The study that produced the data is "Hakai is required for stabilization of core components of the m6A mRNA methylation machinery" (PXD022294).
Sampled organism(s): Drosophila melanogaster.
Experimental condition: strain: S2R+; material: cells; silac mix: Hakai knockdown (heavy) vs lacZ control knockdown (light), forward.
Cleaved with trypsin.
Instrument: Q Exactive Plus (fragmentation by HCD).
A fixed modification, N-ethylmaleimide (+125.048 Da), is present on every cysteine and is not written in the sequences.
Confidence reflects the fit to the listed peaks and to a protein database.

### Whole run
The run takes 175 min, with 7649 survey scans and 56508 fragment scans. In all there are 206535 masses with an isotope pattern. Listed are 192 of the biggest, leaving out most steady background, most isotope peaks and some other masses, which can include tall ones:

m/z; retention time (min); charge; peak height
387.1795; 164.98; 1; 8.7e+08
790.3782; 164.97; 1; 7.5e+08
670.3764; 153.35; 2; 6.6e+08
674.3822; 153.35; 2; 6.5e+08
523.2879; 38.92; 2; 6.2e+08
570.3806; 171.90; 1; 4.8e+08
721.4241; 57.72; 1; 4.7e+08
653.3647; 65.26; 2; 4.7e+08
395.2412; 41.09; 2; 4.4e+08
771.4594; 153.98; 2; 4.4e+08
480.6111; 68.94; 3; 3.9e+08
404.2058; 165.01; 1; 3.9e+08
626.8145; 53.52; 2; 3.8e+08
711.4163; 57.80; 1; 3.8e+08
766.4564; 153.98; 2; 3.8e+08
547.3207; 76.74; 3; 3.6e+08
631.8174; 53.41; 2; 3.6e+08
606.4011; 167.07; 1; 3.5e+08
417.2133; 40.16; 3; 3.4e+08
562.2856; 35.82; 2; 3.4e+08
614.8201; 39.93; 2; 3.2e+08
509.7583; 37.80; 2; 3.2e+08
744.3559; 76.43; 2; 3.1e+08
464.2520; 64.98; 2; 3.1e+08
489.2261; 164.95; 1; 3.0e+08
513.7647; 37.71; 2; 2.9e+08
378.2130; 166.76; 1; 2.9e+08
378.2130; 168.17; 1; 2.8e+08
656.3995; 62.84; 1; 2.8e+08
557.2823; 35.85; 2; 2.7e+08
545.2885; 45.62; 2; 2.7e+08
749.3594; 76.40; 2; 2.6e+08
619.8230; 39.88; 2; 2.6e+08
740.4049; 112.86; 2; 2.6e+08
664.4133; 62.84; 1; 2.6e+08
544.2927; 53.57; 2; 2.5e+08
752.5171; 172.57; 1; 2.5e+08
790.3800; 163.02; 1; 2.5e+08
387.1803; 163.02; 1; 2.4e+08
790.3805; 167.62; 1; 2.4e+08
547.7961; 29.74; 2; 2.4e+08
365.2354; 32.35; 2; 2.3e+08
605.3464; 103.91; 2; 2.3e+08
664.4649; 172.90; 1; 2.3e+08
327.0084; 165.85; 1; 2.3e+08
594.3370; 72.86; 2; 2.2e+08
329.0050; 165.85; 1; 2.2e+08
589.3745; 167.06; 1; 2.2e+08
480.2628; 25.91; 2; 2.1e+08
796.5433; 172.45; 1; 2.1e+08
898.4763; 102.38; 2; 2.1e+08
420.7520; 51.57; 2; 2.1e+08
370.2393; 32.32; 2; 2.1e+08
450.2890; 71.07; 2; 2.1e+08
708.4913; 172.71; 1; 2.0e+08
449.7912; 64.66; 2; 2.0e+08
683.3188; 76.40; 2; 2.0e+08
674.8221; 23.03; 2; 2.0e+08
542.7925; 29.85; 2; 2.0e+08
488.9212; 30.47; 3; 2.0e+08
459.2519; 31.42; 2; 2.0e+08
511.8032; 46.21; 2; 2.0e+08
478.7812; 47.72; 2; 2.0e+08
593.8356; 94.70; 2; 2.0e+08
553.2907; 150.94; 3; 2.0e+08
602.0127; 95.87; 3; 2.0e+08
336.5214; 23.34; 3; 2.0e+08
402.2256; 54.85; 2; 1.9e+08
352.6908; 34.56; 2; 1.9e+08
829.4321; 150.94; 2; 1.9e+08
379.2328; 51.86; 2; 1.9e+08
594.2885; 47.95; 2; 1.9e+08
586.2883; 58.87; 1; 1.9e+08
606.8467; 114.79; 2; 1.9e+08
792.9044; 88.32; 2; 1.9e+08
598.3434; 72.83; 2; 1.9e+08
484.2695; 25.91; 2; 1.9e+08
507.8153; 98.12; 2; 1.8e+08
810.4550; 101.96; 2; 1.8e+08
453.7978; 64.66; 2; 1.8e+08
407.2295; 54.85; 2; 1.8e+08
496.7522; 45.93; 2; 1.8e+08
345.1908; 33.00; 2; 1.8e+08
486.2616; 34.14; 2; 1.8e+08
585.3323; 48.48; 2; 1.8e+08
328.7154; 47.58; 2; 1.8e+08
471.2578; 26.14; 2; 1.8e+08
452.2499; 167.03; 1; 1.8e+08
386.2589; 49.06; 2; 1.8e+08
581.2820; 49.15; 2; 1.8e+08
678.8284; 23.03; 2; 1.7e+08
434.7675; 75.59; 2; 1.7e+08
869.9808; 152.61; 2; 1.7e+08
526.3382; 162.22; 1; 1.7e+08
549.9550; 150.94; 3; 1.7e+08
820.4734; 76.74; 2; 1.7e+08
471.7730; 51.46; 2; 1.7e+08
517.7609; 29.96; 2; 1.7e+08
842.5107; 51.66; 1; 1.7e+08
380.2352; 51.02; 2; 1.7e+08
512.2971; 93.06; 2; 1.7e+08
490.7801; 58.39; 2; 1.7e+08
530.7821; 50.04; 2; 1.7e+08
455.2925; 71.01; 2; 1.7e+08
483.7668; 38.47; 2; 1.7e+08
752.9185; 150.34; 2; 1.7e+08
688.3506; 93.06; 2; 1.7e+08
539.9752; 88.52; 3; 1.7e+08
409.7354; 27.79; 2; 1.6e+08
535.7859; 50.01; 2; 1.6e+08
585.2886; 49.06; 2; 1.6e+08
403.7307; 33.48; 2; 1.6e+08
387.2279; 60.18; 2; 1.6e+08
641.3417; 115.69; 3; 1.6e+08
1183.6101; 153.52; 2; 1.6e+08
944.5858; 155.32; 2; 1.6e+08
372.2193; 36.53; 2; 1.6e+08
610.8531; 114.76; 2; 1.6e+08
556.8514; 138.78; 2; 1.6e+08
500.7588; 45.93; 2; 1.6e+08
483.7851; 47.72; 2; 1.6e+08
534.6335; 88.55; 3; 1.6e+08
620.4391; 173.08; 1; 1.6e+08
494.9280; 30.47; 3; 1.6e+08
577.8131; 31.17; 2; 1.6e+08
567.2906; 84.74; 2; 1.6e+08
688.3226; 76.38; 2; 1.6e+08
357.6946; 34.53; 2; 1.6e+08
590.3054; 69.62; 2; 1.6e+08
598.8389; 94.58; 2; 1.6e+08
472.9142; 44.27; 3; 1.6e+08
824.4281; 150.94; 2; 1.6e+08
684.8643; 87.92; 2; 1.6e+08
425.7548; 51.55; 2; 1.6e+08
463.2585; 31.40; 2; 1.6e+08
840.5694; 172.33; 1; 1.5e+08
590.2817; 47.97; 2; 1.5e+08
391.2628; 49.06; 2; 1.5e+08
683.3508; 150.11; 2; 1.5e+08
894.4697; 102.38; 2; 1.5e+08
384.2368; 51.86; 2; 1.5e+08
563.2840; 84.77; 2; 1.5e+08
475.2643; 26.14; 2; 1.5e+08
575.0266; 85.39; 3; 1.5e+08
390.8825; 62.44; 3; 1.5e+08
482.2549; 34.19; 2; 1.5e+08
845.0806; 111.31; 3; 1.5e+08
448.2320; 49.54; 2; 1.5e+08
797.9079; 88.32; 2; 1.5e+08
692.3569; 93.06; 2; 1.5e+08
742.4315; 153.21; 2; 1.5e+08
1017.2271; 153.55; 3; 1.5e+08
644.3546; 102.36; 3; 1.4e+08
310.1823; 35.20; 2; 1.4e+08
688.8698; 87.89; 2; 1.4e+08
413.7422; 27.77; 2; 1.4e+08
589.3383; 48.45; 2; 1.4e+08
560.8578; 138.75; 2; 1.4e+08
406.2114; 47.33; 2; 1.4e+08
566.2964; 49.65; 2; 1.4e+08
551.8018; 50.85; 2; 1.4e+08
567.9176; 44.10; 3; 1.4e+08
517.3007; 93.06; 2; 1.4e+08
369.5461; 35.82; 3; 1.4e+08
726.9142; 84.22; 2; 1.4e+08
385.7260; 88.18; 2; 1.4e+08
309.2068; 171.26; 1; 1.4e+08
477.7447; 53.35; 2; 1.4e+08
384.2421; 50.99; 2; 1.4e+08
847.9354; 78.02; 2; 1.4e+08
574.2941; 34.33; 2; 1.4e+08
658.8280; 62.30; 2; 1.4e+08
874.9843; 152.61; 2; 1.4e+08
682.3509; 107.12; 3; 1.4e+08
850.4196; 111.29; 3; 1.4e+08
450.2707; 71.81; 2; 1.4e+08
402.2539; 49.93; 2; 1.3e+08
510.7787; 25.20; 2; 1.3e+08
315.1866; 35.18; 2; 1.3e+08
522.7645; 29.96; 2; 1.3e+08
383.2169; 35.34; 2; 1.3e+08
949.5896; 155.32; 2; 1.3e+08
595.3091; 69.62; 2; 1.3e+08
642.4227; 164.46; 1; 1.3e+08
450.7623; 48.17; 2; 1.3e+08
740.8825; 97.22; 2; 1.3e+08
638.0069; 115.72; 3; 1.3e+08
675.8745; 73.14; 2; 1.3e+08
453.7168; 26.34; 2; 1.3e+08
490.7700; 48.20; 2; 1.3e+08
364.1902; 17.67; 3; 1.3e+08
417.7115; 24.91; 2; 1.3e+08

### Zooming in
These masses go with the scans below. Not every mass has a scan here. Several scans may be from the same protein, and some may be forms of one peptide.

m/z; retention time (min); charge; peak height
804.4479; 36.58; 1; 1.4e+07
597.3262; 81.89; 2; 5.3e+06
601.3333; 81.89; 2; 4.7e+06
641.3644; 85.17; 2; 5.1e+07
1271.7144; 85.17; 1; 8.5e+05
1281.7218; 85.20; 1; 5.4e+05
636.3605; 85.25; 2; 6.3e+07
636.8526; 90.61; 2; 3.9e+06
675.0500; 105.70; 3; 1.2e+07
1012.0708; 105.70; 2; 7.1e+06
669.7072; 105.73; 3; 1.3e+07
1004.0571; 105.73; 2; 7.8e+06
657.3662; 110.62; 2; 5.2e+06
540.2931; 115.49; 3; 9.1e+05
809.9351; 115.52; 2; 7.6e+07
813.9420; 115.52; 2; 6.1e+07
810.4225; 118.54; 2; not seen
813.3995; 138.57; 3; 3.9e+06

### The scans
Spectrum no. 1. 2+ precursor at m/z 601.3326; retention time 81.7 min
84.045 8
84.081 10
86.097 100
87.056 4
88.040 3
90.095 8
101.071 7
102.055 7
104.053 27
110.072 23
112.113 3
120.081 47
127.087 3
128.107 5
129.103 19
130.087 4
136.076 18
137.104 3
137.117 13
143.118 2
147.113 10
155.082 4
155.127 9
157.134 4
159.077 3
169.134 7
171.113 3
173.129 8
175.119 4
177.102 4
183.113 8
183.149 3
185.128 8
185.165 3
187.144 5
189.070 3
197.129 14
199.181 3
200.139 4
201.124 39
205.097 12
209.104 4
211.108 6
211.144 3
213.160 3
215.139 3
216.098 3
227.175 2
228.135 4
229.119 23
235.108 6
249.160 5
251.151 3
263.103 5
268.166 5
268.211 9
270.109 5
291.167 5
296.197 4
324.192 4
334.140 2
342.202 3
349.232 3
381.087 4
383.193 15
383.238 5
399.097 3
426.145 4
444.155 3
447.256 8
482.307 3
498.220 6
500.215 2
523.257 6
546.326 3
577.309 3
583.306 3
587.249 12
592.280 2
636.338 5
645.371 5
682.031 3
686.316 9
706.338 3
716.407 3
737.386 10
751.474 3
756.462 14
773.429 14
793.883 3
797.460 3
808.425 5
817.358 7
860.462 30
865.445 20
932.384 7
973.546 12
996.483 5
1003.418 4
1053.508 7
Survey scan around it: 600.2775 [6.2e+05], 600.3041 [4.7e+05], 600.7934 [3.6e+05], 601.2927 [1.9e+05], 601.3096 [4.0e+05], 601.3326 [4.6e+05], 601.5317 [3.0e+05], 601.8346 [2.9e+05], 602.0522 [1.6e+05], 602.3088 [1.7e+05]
Call: EVISGAYVDLK(+8)
Chance of being right: 99%
Source protein: Peroxisomal multifunctional enzyme type 2 (Mfe2, Q9VXJ0)
Matched peaks:
- 155.13: y(1)
- 268.21: y(2)
- 383.24: y(3)
- 482.31: y(4)
- 645.37: y(5)
- 716.41: y(6)
- 773.43: y(7)
- 860.46: y(8)
- 973.55: y(9)
- 229.12: b(2)
- 342.20: b(3)
- 137.12: y(1)-H2O
- 211.11: b(2)-H2O
- 324.19: b(3)-H2O
- 102.06: a(1)
- 201.12: a(2)
- 216.10: int SGA
- 84.05: immonium E-H2O
- 86.10: immonium L/I
- 88.04: immonium D
- 136.08: immonium Y

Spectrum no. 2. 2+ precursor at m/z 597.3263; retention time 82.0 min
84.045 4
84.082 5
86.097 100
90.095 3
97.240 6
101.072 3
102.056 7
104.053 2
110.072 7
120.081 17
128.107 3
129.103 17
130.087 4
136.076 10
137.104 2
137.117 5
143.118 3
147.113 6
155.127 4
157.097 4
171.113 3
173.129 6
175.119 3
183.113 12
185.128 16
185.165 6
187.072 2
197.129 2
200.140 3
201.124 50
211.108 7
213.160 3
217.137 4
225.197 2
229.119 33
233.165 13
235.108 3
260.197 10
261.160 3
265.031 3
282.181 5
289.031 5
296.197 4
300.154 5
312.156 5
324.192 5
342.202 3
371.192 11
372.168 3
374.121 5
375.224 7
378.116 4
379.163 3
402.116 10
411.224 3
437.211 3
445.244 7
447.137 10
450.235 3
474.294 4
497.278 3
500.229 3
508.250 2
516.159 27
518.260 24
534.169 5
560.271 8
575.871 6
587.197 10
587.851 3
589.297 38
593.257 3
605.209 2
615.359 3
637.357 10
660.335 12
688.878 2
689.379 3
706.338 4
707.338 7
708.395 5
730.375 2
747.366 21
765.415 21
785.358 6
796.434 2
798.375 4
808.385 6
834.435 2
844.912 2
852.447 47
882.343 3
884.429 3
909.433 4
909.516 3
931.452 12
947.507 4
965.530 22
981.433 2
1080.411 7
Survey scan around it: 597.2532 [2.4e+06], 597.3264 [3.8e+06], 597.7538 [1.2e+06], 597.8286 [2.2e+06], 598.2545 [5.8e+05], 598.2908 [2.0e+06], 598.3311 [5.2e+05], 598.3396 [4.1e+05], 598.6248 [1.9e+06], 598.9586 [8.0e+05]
Relative to scan 1, this peptide measures about 8.01 Da lighter. The peaks in common include that scan's b(2) and b(3). Moved by the same mass: scan 1's y(1) to 147.11, y(2) to 260.20, y(3) to 375.22, y(4) to 474.29, y(5) to 637.36.
Call: EVISGAYVDLK
Chance of being right: 99%
Source protein: Peroxisomal multifunctional enzyme type 2 (Mfe2, Q9VXJ0)
Matched peaks:
- 147.11: y(1)
- 260.20: y(2)
- 375.22: y(3)
- 474.29: y(4)
- 637.36: y(5)
- 708.40: y(6)
- 765.42: y(7)
- 852.45: y(8)
- 965.53: y(9)
- 229.12: b(2)
- 342.20: b(3)
- 129.10: y(1)-H2O
- 130.09: y(1)-NH3
- 834.44: y(8)-H2O
- 211.11: b(2)-H2O
- 324.19: b(3)-H2O
- 411.22: b(4)-H2O
- 102.06: a(1)
- 201.12: a(2)
- 185.17: int VI-CO
- 213.16: int VI
- 235.11: int AY
- 379.16: int SGAY
- 84.05: immonium E-H2O
- 84.08: immonium K-NH3
- 86.10: immonium L/I
- 136.08: immonium Y

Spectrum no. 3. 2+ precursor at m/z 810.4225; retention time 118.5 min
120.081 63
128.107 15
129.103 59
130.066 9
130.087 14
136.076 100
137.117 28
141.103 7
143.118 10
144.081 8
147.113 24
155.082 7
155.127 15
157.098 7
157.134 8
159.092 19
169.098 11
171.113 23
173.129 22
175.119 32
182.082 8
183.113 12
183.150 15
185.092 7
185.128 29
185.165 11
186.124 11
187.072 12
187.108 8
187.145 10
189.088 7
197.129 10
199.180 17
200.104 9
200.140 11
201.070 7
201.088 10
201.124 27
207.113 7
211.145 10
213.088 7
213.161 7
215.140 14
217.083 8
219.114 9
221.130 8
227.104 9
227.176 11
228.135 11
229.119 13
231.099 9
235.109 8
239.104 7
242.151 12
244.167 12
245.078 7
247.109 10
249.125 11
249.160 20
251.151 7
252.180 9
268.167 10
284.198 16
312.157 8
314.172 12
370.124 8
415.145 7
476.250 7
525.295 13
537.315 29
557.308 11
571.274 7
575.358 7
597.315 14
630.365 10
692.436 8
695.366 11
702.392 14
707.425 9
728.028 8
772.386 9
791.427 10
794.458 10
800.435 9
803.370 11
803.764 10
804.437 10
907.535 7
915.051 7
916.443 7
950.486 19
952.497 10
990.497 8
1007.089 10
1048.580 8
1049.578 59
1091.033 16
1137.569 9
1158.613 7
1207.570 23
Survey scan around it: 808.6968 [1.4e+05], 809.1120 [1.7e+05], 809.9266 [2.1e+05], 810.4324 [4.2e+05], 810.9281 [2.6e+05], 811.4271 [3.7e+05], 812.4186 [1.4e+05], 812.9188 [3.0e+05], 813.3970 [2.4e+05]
Call: AVLAQFADN(deam)NPALFK
Chance of being right: 45%
Alternatives: AVLAQFADNN(deam)PALFK (25%)
Source protein: Peroxisomal multifunctional enzyme type 2 (Mfe2, Q9VXJ0), if the peptide is right
Matched peaks (best match):
- 147.11: y(1)
- 575.36: y(5)
- 804.44: y(7)
- 990.50: y(9)
- 1137.57: y(10)
- 171.11: b(2)
- 284.20: b(3)
- 630.37: b(6)
- 129.10: y(1)-H2O
- 130.09: y(1)-NH3
- 143.12: a(2)
- 120.08: immonium F

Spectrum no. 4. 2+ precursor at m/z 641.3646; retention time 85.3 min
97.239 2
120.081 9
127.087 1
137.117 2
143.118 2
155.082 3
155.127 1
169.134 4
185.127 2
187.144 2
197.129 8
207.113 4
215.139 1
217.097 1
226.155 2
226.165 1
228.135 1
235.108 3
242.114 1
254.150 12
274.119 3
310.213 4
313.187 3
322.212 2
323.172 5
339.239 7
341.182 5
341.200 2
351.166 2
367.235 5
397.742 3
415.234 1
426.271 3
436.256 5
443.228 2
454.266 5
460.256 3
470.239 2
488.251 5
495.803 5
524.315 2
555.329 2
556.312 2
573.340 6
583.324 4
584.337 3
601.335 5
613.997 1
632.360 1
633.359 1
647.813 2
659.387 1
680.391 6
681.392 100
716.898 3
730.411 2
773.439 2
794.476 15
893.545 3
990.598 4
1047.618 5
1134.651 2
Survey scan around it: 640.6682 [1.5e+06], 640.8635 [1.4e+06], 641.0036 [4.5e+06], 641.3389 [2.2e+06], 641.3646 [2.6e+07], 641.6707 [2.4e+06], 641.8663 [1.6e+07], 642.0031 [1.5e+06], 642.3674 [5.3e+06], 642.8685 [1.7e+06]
Call: FSGPVIPGQTLR(+10)
Chance of being right: 99%
Source protein: Peroxisomal multifunctional enzyme type 2 (Mfe2, Q9VXJ0)
Matched peaks:
- 185.13: y(1)
- 584.34: y(5)
- 681.39: y(6)
- 341.20: y(6)²⁺
- 794.48: y(7)
- 397.74: y(7)²⁺
- 893.55: y(8)
- 990.60: y(9)
- 495.80: y(9)²⁺
- 1047.62: y(10)
- 524.32: y(10)²⁺
- 1134.65: y(11)
- 235.11: b(2)
- 488.25: b(5)
- 601.34: b(6)
- 217.10: b(2)-H2O
- 274.12: b(3)-H2O
- 470.24: b(5)-H2O
- 583.32: b(6)-H2O
- 207.11: a(2)
- 460.26: a(5)
- 573.34: a(6)
- 632.36: parent-H2O²⁺
- 127.09: int GP-CO
- 155.08: int GP
- 169.13: int PV-CO
- 187.14: int TL-CO
- 197.13: int PV
- 215.14: int TL
- 242.11: int SGP
- 254.15: int GPV
- 310.21: int PVI
- 341.18: int SGPV
- 367.24: int GPVI
- 120.08: immonium F

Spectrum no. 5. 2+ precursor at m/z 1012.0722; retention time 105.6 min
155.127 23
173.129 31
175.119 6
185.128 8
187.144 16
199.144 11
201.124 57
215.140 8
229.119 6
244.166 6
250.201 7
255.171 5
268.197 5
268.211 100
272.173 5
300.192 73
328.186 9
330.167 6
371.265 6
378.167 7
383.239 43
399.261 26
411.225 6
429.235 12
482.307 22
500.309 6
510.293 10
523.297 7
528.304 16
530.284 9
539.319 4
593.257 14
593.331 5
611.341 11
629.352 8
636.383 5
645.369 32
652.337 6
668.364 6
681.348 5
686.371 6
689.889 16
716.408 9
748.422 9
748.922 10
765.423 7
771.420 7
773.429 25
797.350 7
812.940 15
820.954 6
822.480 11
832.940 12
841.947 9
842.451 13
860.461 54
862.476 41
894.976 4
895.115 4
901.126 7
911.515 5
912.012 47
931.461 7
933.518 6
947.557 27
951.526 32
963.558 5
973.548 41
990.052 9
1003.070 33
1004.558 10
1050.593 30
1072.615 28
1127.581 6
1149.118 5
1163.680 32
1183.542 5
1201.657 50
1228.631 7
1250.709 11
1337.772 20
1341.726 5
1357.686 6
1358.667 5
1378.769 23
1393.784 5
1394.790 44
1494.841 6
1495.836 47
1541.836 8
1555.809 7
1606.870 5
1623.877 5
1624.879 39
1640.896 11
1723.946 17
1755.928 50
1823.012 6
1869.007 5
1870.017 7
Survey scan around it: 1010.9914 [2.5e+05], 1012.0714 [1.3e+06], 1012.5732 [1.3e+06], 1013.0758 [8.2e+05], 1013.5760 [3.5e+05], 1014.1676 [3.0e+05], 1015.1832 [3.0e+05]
Relative to scan 1, this peptide measures about 821.48 Da heavier. Recurring here: scan 1's y(2), y(3), y(4), y(5), y(6), y(7), y(8) and y(9). Moved by the same mass: scan 1's b(2) to 1050.59 (b(10) here), b(3) to 1163.68 (b(11) here).
Call: TVVVETGK(+8)EVISGAYVDLK(+8)
Chance of being right: 99%
Source protein: Peroxisomal multifunctional enzyme type 2 (Mfe2, Q9VXJ0)
Matched peaks:
- 155.13: y(1)
- 268.21: y(2)
- 383.24: y(3)
- 482.31: y(4)
- 645.37: y(5)
- 716.41: y(6)
- 773.43: y(7)
- 860.46: y(8)
- 973.55: y(9)
- 1072.62: y(10)
- 1201.66: y(11)
- 1337.77: y(12)
- 1394.79: y(13)
- 1495.84: y(14)
- 748.42: y(14)²⁺
- 1624.88: y(15)
- 812.94: y(15)²⁺
- 1723.95: y(16)
- 862.48: y(16)²⁺
- 1823.01: y(17)
- 912.01: y(17)²⁺
- 201.12: b(2)
- 300.19: b(3)
- 399.26: b(4)
- 528.30: b(5)
- 629.35: b(6)
- 686.37: b(7)
- 822.48: b(8)
- 951.53: b(9)
- 1050.59: b(10)
- 1163.68: b(11)
- 1250.71: b(12)
- 1378.77: b(14)
- 689.89: b(14)²⁺
- 1541.84: b(15)
- 771.42: b(15)²⁺
- 1640.90: b(16)
- 820.95: b(16)²⁺
- 1755.93: b(17)
- 1869.01: b(18)
- 250.20: y(2)-H2O
- 842.45: y(8)-H2O
- 1606.87: y(15)-H2O
- 510.29: b(5)-H2O
- 611.34: b(6)-H2O
- 668.36: b(7)-H2O
- 933.52: b(9)-H2O
- 1623.88: b(16)-NH3
- 173.13: a(2)
- 371.27: a(4)
- 500.31: a(5)
- 1003.07: parent-H2O²⁺
- 199.14: int VV
- 229.12: int VE
- 328.19: int VVE
- 330.17: int VET
- 378.17: int YVD
- 429.24: int VVET
- 748.92: y(14)²⁺+i
- 1870.02: b(18)+i

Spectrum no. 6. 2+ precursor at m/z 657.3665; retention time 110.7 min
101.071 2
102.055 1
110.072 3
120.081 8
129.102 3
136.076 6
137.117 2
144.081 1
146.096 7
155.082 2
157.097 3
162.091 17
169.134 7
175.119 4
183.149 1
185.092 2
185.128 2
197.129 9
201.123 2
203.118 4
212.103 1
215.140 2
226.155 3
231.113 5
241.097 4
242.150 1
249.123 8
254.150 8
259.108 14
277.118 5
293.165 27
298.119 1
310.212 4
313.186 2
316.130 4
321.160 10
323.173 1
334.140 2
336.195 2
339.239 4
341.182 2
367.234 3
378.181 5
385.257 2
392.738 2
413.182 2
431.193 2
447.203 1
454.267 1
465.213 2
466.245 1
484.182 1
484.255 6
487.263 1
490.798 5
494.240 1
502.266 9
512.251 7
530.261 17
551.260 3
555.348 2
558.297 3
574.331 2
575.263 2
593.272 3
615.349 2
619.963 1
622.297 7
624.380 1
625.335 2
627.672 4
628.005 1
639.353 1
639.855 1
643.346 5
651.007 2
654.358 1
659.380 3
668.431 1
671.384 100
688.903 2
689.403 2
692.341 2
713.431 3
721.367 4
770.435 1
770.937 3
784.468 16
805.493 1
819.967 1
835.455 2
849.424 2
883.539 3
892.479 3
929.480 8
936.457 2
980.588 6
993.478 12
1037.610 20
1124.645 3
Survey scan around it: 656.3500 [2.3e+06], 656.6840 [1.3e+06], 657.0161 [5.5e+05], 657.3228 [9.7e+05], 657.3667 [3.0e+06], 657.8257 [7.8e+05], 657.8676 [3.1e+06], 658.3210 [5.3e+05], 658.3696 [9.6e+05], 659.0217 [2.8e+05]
Call: (ac)-FSGPVIPGQTLR
Chance of being right: 80%
Source protein: Peroxisomal multifunctional enzyme type 2 (Mfe2, Q9VXJ0), if the peptide is right
Matched peaks:
- 175.12: y(1)
- 574.33: y(5)
- 671.38: y(6)
- 336.20: y(6)²⁺
- 784.47: y(7)
- 392.74: y(7)²⁺
- 883.54: y(8)
- 980.59: y(9)
- 490.80: y(9)²⁺
- 1037.61: y(10)
- 1124.65: y(11)
- 277.12: b(2)
- 334.14: b(3)
- 431.19: b(4)
- 530.26: b(5)
- 643.35: b(6)
- 654.36: y(6)-NH3
- 259.11: b(2)-H2O
- 316.13: b(3)-H2O
- 413.18: b(4)-H2O
- 512.25: b(5)-H2O
- 625.34: b(6)-H2O
- 162.09: a(1)
- 249.12: a(2)
- 502.27: a(5)
- 615.35: a(6)
- 155.08: int GP
- 169.13: int PV-CO
- 197.13: int PV
- 215.14: int TL
- 254.15: int GPV
- 310.21: int PVI
- 341.18: int SGPV
- 367.23: int GPVI
- 101.07: immonium Q
- 120.08: immonium F

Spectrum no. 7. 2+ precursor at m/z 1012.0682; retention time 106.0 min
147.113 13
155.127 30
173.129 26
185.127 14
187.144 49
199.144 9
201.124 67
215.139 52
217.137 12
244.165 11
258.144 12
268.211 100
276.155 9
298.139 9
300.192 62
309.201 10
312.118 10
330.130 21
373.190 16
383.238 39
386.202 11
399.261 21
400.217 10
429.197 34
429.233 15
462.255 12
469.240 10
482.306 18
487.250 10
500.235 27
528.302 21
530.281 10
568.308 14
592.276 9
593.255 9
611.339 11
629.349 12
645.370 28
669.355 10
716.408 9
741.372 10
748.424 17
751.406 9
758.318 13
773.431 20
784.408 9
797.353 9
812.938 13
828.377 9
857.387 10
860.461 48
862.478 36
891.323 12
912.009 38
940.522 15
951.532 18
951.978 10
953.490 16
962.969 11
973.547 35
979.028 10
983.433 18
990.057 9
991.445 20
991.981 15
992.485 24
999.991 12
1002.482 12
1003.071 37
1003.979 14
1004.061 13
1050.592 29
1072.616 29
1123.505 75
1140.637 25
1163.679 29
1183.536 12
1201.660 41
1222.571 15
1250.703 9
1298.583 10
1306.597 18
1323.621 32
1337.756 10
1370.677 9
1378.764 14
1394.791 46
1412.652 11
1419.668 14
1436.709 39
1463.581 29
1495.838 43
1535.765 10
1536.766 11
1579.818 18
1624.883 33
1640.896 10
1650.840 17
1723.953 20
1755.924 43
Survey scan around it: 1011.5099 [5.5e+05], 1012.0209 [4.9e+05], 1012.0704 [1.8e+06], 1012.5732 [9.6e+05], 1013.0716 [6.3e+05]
The same precursor as scan 5 and at about the same time. Shared peaks include that scan's y(13), y(14), y(14)²⁺, y(15), y(15)²⁺, y(16), y(16)²⁺ and y(17)²⁺.
Call: TVVVETGK(+8)EVISGAYVDLK(+8)
Chance of being right: 99%
Source protein: Peroxisomal multifunctional enzyme type 2 (Mfe2, Q9VXJ0)
Matched peaks:
- 155.13: y(1)
- 268.21: y(2)
- 383.24: y(3)
- 482.31: y(4)
- 645.37: y(5)
- 716.41: y(6)
- 773.43: y(7)
- 860.46: y(8)
- 973.55: y(9)
- 1072.62: y(10)
- 1201.66: y(11)
- 1337.76: y(12)
- 1394.79: y(13)
- 1495.84: y(14)
- 748.42: y(14)²⁺
- 1624.88: y(15)
- 812.94: y(15)²⁺
- 1723.95: y(16)
- 862.48: y(16)²⁺
- 912.01: y(17)²⁺
- 201.12: b(2)
- 300.19: b(3)
- 399.26: b(4)
- 528.30: b(5)
- 629.35: b(6)
- 951.53: b(9)
- 1050.59: b(10)
- 1163.68: b(11)
- 1250.70: b(12)
- 1378.76: b(14)
- 1640.90: b(16)
- 1755.92: b(17)
- 611.34: b(6)-H2O
- 173.13: a(2)
- 1003.07: parent-H2O²⁺
- 199.14: int VV
- 258.14: int ISG
- 429.23: int VVET

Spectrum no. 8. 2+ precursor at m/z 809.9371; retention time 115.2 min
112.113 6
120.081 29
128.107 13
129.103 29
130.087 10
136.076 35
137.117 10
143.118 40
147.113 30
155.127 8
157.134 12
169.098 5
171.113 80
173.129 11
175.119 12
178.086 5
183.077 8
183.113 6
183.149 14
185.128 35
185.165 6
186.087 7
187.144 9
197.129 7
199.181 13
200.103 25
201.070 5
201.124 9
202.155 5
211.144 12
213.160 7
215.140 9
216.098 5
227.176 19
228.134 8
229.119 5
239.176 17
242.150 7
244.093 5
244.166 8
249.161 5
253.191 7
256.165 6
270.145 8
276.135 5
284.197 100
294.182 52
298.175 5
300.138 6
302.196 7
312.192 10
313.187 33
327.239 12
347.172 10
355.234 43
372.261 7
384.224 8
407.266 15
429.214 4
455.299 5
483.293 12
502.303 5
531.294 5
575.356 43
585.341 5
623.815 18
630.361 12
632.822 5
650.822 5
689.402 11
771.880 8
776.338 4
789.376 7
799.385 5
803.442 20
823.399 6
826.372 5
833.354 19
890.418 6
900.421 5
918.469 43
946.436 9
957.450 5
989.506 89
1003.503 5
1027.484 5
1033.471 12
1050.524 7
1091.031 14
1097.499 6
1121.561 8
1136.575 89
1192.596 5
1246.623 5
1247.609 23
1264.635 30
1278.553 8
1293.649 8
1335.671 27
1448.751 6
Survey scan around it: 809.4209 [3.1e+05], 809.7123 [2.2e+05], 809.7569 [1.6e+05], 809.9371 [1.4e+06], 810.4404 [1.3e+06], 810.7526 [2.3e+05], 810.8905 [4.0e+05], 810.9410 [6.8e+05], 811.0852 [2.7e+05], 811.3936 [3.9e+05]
Call: AVLAQFADNNPALFK
Chance of being right: 99%
Source protein: Peroxisomal multifunctional enzyme type 2 (Mfe2, Q9VXJ0)
Matched peaks:
- 147.11: y(1)
- 294.18: y(2)
- 407.27: y(3)
- 575.36: y(5)
- 689.40: y(6)
- 803.44: y(7)
- 918.47: y(8)
- 989.51: y(9)
- 1136.58: y(10)
- 1264.64: y(11)
- 632.82: y(11)²⁺
- 1335.67: y(12)
- 1448.75: y(13)
- 171.11: b(2)
- 284.20: b(3)
- 355.23: b(4)
- 483.29: b(5)
- 630.36: b(6)
- 129.10: y(1)-H2O
- 130.09: y(1)-NH3
- 1246.62: y(11)-H2O
- 1247.61: y(11)-NH3
- 623.82: y(11)-H2O²⁺
- 1027.48: b(10)-NH3
- 143.12: a(2)
- 327.24: a(4)
- 455.30: a(5)
- 157.13: int LA-CO
- 169.10: int PA
- 185.13: int LA
- 185.17: int VL-CO
- 200.10: int AQ
- 213.16: int VL
- 276.14: int QF
- 313.19: int LAQ
- 347.17: int AQF
- 120.08: immonium F

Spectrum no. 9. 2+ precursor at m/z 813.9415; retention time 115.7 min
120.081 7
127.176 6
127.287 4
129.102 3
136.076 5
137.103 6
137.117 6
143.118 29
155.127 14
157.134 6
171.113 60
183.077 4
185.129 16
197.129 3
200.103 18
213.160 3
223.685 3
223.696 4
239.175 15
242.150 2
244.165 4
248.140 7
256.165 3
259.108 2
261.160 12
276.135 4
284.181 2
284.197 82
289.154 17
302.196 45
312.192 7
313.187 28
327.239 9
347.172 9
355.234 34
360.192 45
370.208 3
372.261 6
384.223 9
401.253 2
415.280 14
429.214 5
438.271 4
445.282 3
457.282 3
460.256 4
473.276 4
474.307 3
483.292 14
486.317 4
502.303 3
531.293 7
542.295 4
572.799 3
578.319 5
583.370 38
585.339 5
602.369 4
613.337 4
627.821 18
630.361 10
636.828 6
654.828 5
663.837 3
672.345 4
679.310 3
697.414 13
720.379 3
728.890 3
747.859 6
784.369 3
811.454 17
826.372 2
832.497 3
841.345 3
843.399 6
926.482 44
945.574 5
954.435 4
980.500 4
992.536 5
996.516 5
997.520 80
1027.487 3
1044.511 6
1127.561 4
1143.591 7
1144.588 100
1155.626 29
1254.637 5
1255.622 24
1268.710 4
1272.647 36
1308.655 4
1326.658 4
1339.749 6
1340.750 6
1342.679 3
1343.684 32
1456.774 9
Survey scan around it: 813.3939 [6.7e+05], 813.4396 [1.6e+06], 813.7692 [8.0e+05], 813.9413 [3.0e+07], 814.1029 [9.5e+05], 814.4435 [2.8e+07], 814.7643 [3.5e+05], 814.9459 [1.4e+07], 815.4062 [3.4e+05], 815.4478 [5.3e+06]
Relative to scan 8, this peptide measures about 8.01 Da heavier. Recurring here: that scan's b(2), b(3), b(4), b(5) and b(6). Shifted by that mass: scan 8's y(1) to 155.13, y(2) to 302.20, y(3) to 415.28, y(5) to 583.37, y(6) to 697.41.
Call: AVLAQFADNNPALFK(+8)
Chance of being right: 99%
Source protein: Peroxisomal multifunctional enzyme type 2 (Mfe2, Q9VXJ0)
Matched peaks:
- 155.13: y(1)
- 302.20: y(2)
- 415.28: y(3)
- 486.32: y(4)
- 583.37: y(5)
- 697.41: y(6)
- 811.45: y(7)
- 926.48: y(8)
- 997.52: y(9)
- 1144.59: y(10)
- 572.80: y(10)²⁺
- 1272.65: y(11)
- 636.83: y(11)²⁺
- 1343.68: y(12)
- 672.35: y(12)²⁺
- 1456.77: y(13)
- 728.89: y(13)²⁺
- 171.11: b(2)
- 284.20: b(3)
- 355.23: b(4)
- 483.29: b(5)
- 630.36: b(6)
- 1044.51: b(10)
- 137.12: y(1)-H2O
- 980.50: y(9)-NH3
- 1127.56: y(10)-NH3
- 1254.64: y(11)-H2O
- 1255.62: y(11)-NH3
- 627.82: y(11)-H2O²⁺
- 1326.66: y(12)-NH3
- 663.84: y(12)-NH3²⁺
- 720.38: y(13)-NH3²⁺
- 613.34: b(6)-NH3
- 1027.49: b(10)-NH3
- 1308.66: b(13)-NH3
- 143.12: a(2)
- 327.24: a(4)
- 602.37: a(6)
- 157.13: int LA-CO
- 185.13: int LA
- 200.10: int AQ
- 213.16: int VL
- 248.14: int QF-CO
- 261.16: int LF
- 276.14: int QF
- 313.19: int LAQ
- 347.17: int AQF
- 460.26: int LAQF
- 120.08: immonium F

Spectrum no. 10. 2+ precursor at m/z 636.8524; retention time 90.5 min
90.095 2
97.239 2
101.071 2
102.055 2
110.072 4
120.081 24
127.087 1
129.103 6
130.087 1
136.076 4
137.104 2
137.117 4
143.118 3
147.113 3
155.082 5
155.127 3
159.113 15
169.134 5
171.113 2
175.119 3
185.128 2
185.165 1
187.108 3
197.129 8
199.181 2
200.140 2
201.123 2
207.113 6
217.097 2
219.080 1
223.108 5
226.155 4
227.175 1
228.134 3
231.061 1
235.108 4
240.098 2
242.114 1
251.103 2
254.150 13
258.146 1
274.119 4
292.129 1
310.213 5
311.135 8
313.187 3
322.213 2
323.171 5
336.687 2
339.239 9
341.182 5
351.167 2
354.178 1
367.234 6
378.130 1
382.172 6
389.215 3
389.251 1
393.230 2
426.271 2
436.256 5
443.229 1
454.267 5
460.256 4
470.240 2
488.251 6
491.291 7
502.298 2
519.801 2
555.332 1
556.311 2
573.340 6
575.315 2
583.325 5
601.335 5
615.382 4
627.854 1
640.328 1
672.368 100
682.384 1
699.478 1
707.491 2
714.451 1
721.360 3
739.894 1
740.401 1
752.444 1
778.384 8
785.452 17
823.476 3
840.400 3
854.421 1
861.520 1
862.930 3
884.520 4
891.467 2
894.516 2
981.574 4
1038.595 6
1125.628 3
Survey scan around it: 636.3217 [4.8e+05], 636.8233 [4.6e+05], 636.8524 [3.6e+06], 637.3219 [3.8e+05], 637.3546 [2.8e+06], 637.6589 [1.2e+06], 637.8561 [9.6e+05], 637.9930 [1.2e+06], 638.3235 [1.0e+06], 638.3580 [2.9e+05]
Relative to scan 4, the neutral mass is about 9.02 Da lighter. Recurring here: scan 4's b(2), b(5) and b(6). Shifted by that mass, divided by the ion's charge: that scan's y(5) to 575.32, y(6) to 672.37, y(6)²⁺ to 336.69, y(7) to 785.45, y(7)²⁺ to 393.23.
Call: FSGPVIPGQ(deam)TLR
Chance of being right: 95%
Source protein: Peroxisomal multifunctional enzyme type 2 (Mfe2, Q9VXJ0)
Matched peaks:
- 175.12: y(1)
- 389.25: y(3)
- 575.32: y(5)
- 672.37: y(6)
- 336.69: y(6)²⁺
- 785.45: y(7)
- 393.23: y(7)²⁺
- 884.52: y(8)
- 981.57: y(9)
- 491.29: y(9)²⁺
- 1038.60: y(10)
- 519.80: y(10)²⁺
- 1125.63: y(11)
- 235.11: b(2)
- 292.13: b(3)
- 488.25: b(5)
- 601.34: b(6)
- 217.10: b(2)-H2O
- 274.12: b(3)-H2O
- 470.24: b(5)-H2O
- 583.33: b(6)-H2O
- 207.11: a(2)
- 460.26: a(5)
- 573.34: a(6)
- 127.09: int GP-CO
- 155.08: int GP
- 169.13: int PV-CO
- 197.13: int PV
- 242.11: int SGP
- 254.15: int GPV
- 310.21: int PVI
- 341.18: int SGPV
- 367.23: int GPVI
- 120.08: immonium F

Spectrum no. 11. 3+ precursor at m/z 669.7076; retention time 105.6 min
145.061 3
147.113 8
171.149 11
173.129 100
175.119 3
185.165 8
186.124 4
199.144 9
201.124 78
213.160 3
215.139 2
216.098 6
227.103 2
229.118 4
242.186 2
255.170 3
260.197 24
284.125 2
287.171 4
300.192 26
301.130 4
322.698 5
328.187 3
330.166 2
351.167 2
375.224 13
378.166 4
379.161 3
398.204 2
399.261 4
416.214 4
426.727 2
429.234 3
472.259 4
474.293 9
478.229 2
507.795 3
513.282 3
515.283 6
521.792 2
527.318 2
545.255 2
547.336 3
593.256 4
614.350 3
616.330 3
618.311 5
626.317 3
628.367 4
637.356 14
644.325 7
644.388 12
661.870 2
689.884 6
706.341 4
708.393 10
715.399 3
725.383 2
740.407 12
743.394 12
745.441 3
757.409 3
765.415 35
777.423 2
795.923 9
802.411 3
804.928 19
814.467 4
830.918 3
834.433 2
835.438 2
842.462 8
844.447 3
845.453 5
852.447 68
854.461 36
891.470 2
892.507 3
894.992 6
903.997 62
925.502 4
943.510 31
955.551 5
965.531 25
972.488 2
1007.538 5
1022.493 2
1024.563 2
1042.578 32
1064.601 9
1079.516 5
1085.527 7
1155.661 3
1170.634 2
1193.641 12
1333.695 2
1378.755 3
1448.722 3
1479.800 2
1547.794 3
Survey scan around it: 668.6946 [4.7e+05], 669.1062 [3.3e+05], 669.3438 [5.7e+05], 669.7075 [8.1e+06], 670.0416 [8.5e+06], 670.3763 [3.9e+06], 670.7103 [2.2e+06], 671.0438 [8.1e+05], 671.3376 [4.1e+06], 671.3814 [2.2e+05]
Against scan 7, the neutral mass is about 16.02 Da lighter. Recurring here: that scan's b(2), b(3) and b(4). Shifted by that mass, divided by the ion's charge: scan 7's y(13) to 1378.76, y(14) to 1479.80, y(14)²⁺ to 740.41, y(15)²⁺ to 804.93, y(16)²⁺ to 854.46.
Call: TVVVETGKEVISGAYVDLK
Chance of being right: 99%
Source protein: Peroxisomal multifunctional enzyme type 2 (Mfe2, Q9VXJ0)
Matched peaks:
- 147.11: y(1)
- 260.20: y(2)
- 375.22: y(3)
- 474.29: y(4)
- 637.36: y(5)
- 708.39: y(6)
- 765.42: y(7)
- 852.45: y(8)
- 426.73: y(8)²⁺
- 965.53: y(9)
- 1064.60: y(10)
- 1193.64: y(11)
- 1378.76: y(13)
- 689.88: y(13)²⁺
- 1479.80: y(14)
- 740.41: y(14)²⁺
- 804.93: y(15)²⁺
- 854.46: y(16)²⁺
- 904.00: y(17)²⁺
- 201.12: b(2)
- 300.19: b(3)
- 399.26: b(4)
- 814.47: b(8)
- 943.51: b(9)
- 472.26: b(9)²⁺
- 1042.58: b(10)
- 521.79: b(10)²⁺
- 1155.66: b(11)
- 242.19: y(2)-H2O
- 834.43: y(8)-H2O
- 795.92: y(15)-H2O²⁺
- 845.45: y(16)-H2O²⁺
- 894.99: y(17)-H2O²⁺
- 925.50: b(9)-H2O
- 1024.56: b(10)-H2O
- 513.28: b(10)-NH3²⁺
- 173.13: a(2)
- 145.06: int SG
- 171.15: int VV-CO
- 185.17: int VI-CO
- 186.12: int GK
- 199.14: int VV
- 213.16: int VI
- 216.10: int SGA
- 229.12: int VE
- 287.17: int TGK
- 328.19: int VVE
- 330.17: int VET
- 378.17: int YVD
- 379.16: int SGAY
- 416.21: int ETGK
- 429.23: int VVET
- 835.44: y(8)-H2O+i

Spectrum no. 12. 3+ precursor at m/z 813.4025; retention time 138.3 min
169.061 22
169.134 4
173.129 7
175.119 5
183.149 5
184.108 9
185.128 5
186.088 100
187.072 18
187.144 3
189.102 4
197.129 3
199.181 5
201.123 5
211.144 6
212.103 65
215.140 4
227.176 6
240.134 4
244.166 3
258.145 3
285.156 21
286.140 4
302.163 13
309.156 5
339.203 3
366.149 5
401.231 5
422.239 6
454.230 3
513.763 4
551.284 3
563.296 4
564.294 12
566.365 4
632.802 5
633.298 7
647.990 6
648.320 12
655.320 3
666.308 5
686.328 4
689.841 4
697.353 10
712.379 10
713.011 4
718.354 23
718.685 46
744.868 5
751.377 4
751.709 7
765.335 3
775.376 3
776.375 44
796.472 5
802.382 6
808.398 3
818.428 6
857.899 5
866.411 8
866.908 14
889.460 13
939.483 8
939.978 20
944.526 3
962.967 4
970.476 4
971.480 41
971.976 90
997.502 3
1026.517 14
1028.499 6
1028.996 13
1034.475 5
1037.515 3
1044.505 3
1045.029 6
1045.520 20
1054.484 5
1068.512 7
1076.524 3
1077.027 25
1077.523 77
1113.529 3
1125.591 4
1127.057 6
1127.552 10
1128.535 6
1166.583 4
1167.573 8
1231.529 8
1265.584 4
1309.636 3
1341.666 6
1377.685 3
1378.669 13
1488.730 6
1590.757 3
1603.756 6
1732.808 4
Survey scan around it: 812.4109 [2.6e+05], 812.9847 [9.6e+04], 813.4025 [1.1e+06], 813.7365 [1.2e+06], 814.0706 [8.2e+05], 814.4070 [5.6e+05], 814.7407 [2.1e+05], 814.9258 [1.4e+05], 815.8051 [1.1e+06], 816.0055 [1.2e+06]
Call: no peptide assigned

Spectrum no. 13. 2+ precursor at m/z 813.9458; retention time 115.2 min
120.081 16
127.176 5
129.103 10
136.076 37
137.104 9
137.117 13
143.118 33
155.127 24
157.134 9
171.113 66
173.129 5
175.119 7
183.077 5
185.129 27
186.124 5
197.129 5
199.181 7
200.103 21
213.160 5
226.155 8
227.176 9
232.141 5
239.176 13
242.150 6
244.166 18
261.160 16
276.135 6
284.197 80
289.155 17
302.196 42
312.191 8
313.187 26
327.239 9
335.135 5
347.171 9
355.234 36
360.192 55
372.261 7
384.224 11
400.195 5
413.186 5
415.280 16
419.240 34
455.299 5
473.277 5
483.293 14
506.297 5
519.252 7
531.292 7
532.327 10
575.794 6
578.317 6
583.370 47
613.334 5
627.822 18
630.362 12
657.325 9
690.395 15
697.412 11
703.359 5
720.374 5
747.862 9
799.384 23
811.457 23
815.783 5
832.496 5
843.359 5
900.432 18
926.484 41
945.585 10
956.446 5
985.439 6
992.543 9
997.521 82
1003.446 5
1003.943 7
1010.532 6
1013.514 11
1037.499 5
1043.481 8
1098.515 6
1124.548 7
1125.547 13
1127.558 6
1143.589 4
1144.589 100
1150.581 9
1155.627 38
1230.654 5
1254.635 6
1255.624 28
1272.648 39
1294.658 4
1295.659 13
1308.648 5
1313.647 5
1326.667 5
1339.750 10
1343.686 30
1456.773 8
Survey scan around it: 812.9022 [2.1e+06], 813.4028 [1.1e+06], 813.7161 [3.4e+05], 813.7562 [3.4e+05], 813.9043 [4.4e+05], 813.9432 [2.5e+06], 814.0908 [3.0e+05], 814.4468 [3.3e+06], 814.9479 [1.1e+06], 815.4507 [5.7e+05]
Same precursor as scan 9 and at about the same time. Shared peaks include scan 9's y(6), y(7), y(8), y(9), y(10), y(11), y(12) and y(13).
Call: AVLAQFADNNPALFK(+8)
Chance of being right: 99%
Source protein: Peroxisomal multifunctional enzyme type 2 (Mfe2, Q9VXJ0)
Matched peaks:
- 155.13: y(1)
- 302.20: y(2)
- 415.28: y(3)
- 583.37: y(5)
- 697.41: y(6)
- 811.46: y(7)
- 926.48: y(8)
- 997.52: y(9)
- 1144.59: y(10)
- 1272.65: y(11)
- 1343.69: y(12)
- 1456.77: y(13)
- 171.11: b(2)
- 284.20: b(3)
- 355.23: b(4)
- 483.29: b(5)
- 630.36: b(6)
- 137.12: y(1)-H2O
- 1127.56: y(10)-NH3
- 1254.64: y(11)-H2O
- 1255.62: y(11)-NH3
- 627.82: y(11)-H2O²⁺
- 1326.67: y(12)-NH3
- 720.37: y(13)-NH3²⁺
- 613.33: b(6)-NH3
- 1124.55: b(11)-NH3
- 143.12: a(2)
- 327.24: a(4)
- 455.30: a(5)
- 157.13: int LA-CO
- 185.13: int LA
- 200.10: int AQ
- 213.16: int VL
- 261.16: int LF
- 276.14: int QF
- 313.19: int LAQ
- 347.17: int AQF
- 120.08: immonium F

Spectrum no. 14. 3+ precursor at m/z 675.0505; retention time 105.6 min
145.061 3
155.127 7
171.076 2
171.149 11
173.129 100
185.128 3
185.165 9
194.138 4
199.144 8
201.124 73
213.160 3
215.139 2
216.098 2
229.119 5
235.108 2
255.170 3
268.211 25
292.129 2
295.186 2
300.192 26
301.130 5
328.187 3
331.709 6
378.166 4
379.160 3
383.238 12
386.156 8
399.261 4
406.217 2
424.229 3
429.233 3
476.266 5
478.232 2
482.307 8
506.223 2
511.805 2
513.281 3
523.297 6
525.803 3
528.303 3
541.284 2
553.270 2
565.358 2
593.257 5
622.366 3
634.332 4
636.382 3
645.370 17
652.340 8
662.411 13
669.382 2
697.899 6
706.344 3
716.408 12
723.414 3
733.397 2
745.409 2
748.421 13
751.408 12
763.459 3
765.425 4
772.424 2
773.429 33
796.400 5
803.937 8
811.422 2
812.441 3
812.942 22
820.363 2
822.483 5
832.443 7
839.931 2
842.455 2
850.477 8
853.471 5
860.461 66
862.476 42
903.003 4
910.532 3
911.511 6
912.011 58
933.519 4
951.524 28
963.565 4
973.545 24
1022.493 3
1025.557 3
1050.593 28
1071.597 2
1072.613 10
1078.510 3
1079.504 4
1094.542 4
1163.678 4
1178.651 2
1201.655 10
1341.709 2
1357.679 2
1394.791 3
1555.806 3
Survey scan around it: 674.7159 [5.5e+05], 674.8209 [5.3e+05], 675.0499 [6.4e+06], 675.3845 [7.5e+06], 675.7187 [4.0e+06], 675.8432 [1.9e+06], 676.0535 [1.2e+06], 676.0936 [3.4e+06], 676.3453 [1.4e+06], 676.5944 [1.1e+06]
The same neutral mass as scan 5, at another charge and at about the same time. Shared peaks include scan 5's y(9), y(10), y(11), y(13), y(14)²⁺, y(15)²⁺, y(16)²⁺ and y(17)²⁺.
Call: TVVVETGK(+8)EVISGAYVDLK(+8)
Chance of being right: 99%
Source protein: Peroxisomal multifunctional enzyme type 2 (Mfe2, Q9VXJ0)
Matched peaks:
- 155.13: y(1)
- 268.21: y(2)
- 383.24: y(3)
- 482.31: y(4)
- 645.37: y(5)
- 716.41: y(6)
- 773.43: y(7)
- 860.46: y(8)
- 973.55: y(9)
- 1072.61: y(10)
- 1201.66: y(11)
- 669.38: y(12)²⁺
- 1394.79: y(13)
- 697.90: y(13)²⁺
- 748.42: y(14)²⁺
- 812.94: y(15)²⁺
- 862.48: y(16)²⁺
- 912.01: y(17)²⁺
- 201.12: b(2)
- 300.19: b(3)
- 399.26: b(4)
- 528.30: b(5)
- 822.48: b(8)
- 951.52: b(9)
- 476.27: b(9)²⁺
- 1050.59: b(10)
- 525.80: b(10)²⁺
- 1163.68: b(11)
- 842.46: y(8)-H2O
- 803.94: y(15)-H2O²⁺
- 853.47: y(16)-H2O²⁺
- 903.00: y(17)-H2O²⁺
- 933.52: b(9)-H2O
- 812.44: b(16)-NH3²⁺
- 173.13: a(2)
- 145.06: int SG
- 171.15: int VV-CO
- 185.17: int VI-CO
- 194.14: int GK(+8)
- 199.14: int VV
- 213.16: int VI
- 216.10: int SGA
- 229.12: int VE
- 235.11: int AY
- 292.13: int GAY
- 295.19: int TGK(+8)
- 328.19: int VVE
- 378.17: int YVD
- 379.16: int SGAY
- 424.23: int ETGK(+8)
- 429.23: int VVET

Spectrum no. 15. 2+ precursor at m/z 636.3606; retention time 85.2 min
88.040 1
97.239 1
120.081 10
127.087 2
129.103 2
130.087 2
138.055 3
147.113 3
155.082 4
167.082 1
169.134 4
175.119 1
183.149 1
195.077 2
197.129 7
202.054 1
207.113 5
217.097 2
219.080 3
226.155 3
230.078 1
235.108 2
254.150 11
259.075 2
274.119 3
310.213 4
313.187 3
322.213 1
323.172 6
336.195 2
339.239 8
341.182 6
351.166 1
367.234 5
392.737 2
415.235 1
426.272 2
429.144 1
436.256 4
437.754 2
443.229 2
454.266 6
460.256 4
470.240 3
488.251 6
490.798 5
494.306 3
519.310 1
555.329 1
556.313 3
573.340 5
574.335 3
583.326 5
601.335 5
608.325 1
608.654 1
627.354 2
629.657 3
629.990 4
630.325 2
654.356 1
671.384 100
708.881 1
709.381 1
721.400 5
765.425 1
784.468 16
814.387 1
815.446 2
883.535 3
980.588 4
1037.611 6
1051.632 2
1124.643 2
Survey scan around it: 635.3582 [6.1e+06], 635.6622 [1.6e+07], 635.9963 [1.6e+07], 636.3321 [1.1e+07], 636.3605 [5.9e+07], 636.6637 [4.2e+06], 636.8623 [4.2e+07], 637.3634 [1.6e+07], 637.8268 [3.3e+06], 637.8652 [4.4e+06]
Against scan 10, the neutral mass is about 0.98 Da lighter. Recurring here: that scan's b(2), b(5), b(6) and y(1). Moved by the same mass, divided by the ion's charge: scan 10's y(5) to 574.34, y(6) to 671.38, y(6)²⁺ to 336.20, y(7) to 784.47, y(7)²⁺ to 392.74.
Call: FSGPVIPGQTLR
Chance of being right: 99%
Source protein: Peroxisomal multifunctional enzyme type 2 (Mfe2, Q9VXJ0)
Matched peaks:
- 175.12: y(1)
- 574.34: y(5)
- 671.38: y(6)
- 336.20: y(6)²⁺
- 784.47: y(7)
- 392.74: y(7)²⁺
- 883.54: y(8)
- 980.59: y(9)
- 490.80: y(9)²⁺
- 1037.61: y(10)
- 519.31: y(10)²⁺
- 1124.64: y(11)
- 235.11: b(2)
- 488.25: b(5)
- 601.34: b(6)
- 654.36: y(6)-NH3
- 217.10: b(2)-H2O
- 274.12: b(3)-H2O
- 470.24: b(5)-H2O
- 583.33: b(6)-H2O
- 207.11: a(2)
- 460.26: a(5)
- 573.34: a(6)
- 627.35: parent-H2O²⁺
- 127.09: int GP-CO
- 155.08: int GP
- 169.13: int PV-CO
- 197.13: int PV
- 254.15: int GPV
- 310.21: int PVI
- 341.18: int SGPV
- 367.23: int GPVI
- 120.08: immonium F

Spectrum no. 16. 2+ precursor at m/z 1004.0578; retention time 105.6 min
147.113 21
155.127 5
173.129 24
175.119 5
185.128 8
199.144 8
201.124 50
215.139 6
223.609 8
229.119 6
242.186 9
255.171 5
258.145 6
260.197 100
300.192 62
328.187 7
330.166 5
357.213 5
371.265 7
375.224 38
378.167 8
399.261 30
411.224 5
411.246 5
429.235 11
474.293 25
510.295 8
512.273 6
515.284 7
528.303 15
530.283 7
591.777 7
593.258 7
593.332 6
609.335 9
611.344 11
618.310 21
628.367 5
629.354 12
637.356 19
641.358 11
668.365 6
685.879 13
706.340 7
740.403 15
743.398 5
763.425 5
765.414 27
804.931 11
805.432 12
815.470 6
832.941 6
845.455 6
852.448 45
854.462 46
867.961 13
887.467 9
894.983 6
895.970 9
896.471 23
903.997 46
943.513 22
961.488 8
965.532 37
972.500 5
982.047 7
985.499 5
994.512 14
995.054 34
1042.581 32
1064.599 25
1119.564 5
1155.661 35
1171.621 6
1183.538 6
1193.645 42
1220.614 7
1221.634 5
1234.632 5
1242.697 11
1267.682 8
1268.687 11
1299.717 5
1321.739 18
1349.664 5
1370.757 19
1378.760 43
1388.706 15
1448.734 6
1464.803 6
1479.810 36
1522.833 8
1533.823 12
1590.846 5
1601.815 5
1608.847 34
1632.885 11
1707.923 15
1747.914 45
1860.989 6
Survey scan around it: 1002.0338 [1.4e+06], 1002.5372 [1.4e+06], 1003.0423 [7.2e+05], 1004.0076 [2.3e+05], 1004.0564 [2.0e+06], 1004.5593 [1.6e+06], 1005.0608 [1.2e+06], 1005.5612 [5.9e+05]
The same neutral mass as scan 11, at another charge and at about the same time. Recurring here: that scan's y(10), y(11), y(13), y(14), y(14)²⁺, y(15)²⁺, y(16)²⁺ and y(17)²⁺.
Call: TVVVETGKEVISGAYVDLK
Chance of being right: 99%
Source protein: Peroxisomal multifunctional enzyme type 2 (Mfe2, Q9VXJ0)
Matched peaks:
- 147.11: y(1)
- 260.20: y(2)
- 375.22: y(3)
- 474.29: y(4)
- 637.36: y(5)
- 765.41: y(7)
- 852.45: y(8)
- 965.53: y(9)
- 1064.60: y(10)
- 1193.65: y(11)
- 1321.74: y(12)
- 1378.76: y(13)
- 1479.81: y(14)
- 740.40: y(14)²⁺
- 1608.85: y(15)
- 804.93: y(15)²⁺
- 1707.92: y(16)
- 854.46: y(16)²⁺
- 904.00: y(17)²⁺
- 201.12: b(2)
- 300.19: b(3)
- 399.26: b(4)
- 528.30: b(5)
- 629.35: b(6)
- 943.51: b(9)
- 1042.58: b(10)
- 1155.66: b(11)
- 1242.70: b(12)
- 1299.72: b(13)
- 1370.76: b(14)
- 685.88: b(14)²⁺
- 1533.82: b(15)
- 1632.89: b(16)
- 1747.91: b(17)
- 1860.99: b(18)
- 242.19: y(2)-H2O
- 357.21: y(3)-H2O
- 1590.85: y(15)-H2O
- 845.46: y(16)-H2O²⁺
- 894.98: y(17)-H2O²⁺
- 510.30: b(5)-H2O
- 611.34: b(6)-H2O
- 668.37: b(7)-H2O
- 641.36: b(13)-H2O²⁺
- 173.13: a(2)
- 371.27: a(4)
- 995.05: parent-H2O²⁺
- 199.14: int VV
- 229.12: int VE
- 258.15: int KE
- 328.19: int VVE
- 330.17: int VET
- 378.17: int YVD
- 429.24: int VVET
- 805.43: y(15)²⁺+i

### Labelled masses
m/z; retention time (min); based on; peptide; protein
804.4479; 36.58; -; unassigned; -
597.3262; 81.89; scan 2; EVISGAYVDLK; Mfe2
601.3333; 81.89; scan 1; EVISGAYVDLK(+8); Mfe2
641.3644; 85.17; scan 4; FSGPVIPGQTLR(+10); Mfe2
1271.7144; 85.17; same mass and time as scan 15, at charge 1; FSGPVIPGQTLR; Mfe2
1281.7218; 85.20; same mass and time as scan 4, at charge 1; FSGPVIPGQTLR(+10); Mfe2
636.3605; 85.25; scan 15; FSGPVIPGQTLR; Mfe2
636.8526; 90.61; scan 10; FSGPVIPGQ(deam)TLR; Mfe2
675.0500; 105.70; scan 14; TVVVETGK(+8)EVISGAYVDLK(+8); Mfe2
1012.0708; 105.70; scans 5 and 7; TVVVETGK(+8)EVISGAYVDLK(+8); Mfe2
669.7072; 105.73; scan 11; TVVVETGKEVISGAYVDLK; Mfe2
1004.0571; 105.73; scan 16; TVVVETGKEVISGAYVDLK; Mfe2
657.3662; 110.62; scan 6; (ac)-FSGPVIPGQTLR (uncertain); Mfe2, if the peptide is right
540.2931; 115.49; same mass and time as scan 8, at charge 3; AVLAQFADNNPALFK; Mfe2
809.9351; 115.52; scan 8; AVLAQFADNNPALFK; Mfe2
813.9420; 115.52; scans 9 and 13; AVLAQFADNNPALFK(+8); Mfe2
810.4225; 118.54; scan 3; AVLAQFADN(deam)NPALFK (only a guess); Mfe2, if the peptide is right
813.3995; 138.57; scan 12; unassigned; -

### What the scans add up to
- Scans 1, 2, 4, 5, 7, 8, 9, 10, 11, 13, 14, 15 and 16: 4 peptides of Peroxisomal multifunctional enzyme type 2 (Mfe2, Q9VXJ0). These scans cover residues 529-543, 549-560 and 574-592 of its 598 residues. Scans 3 and 6 may belong here too.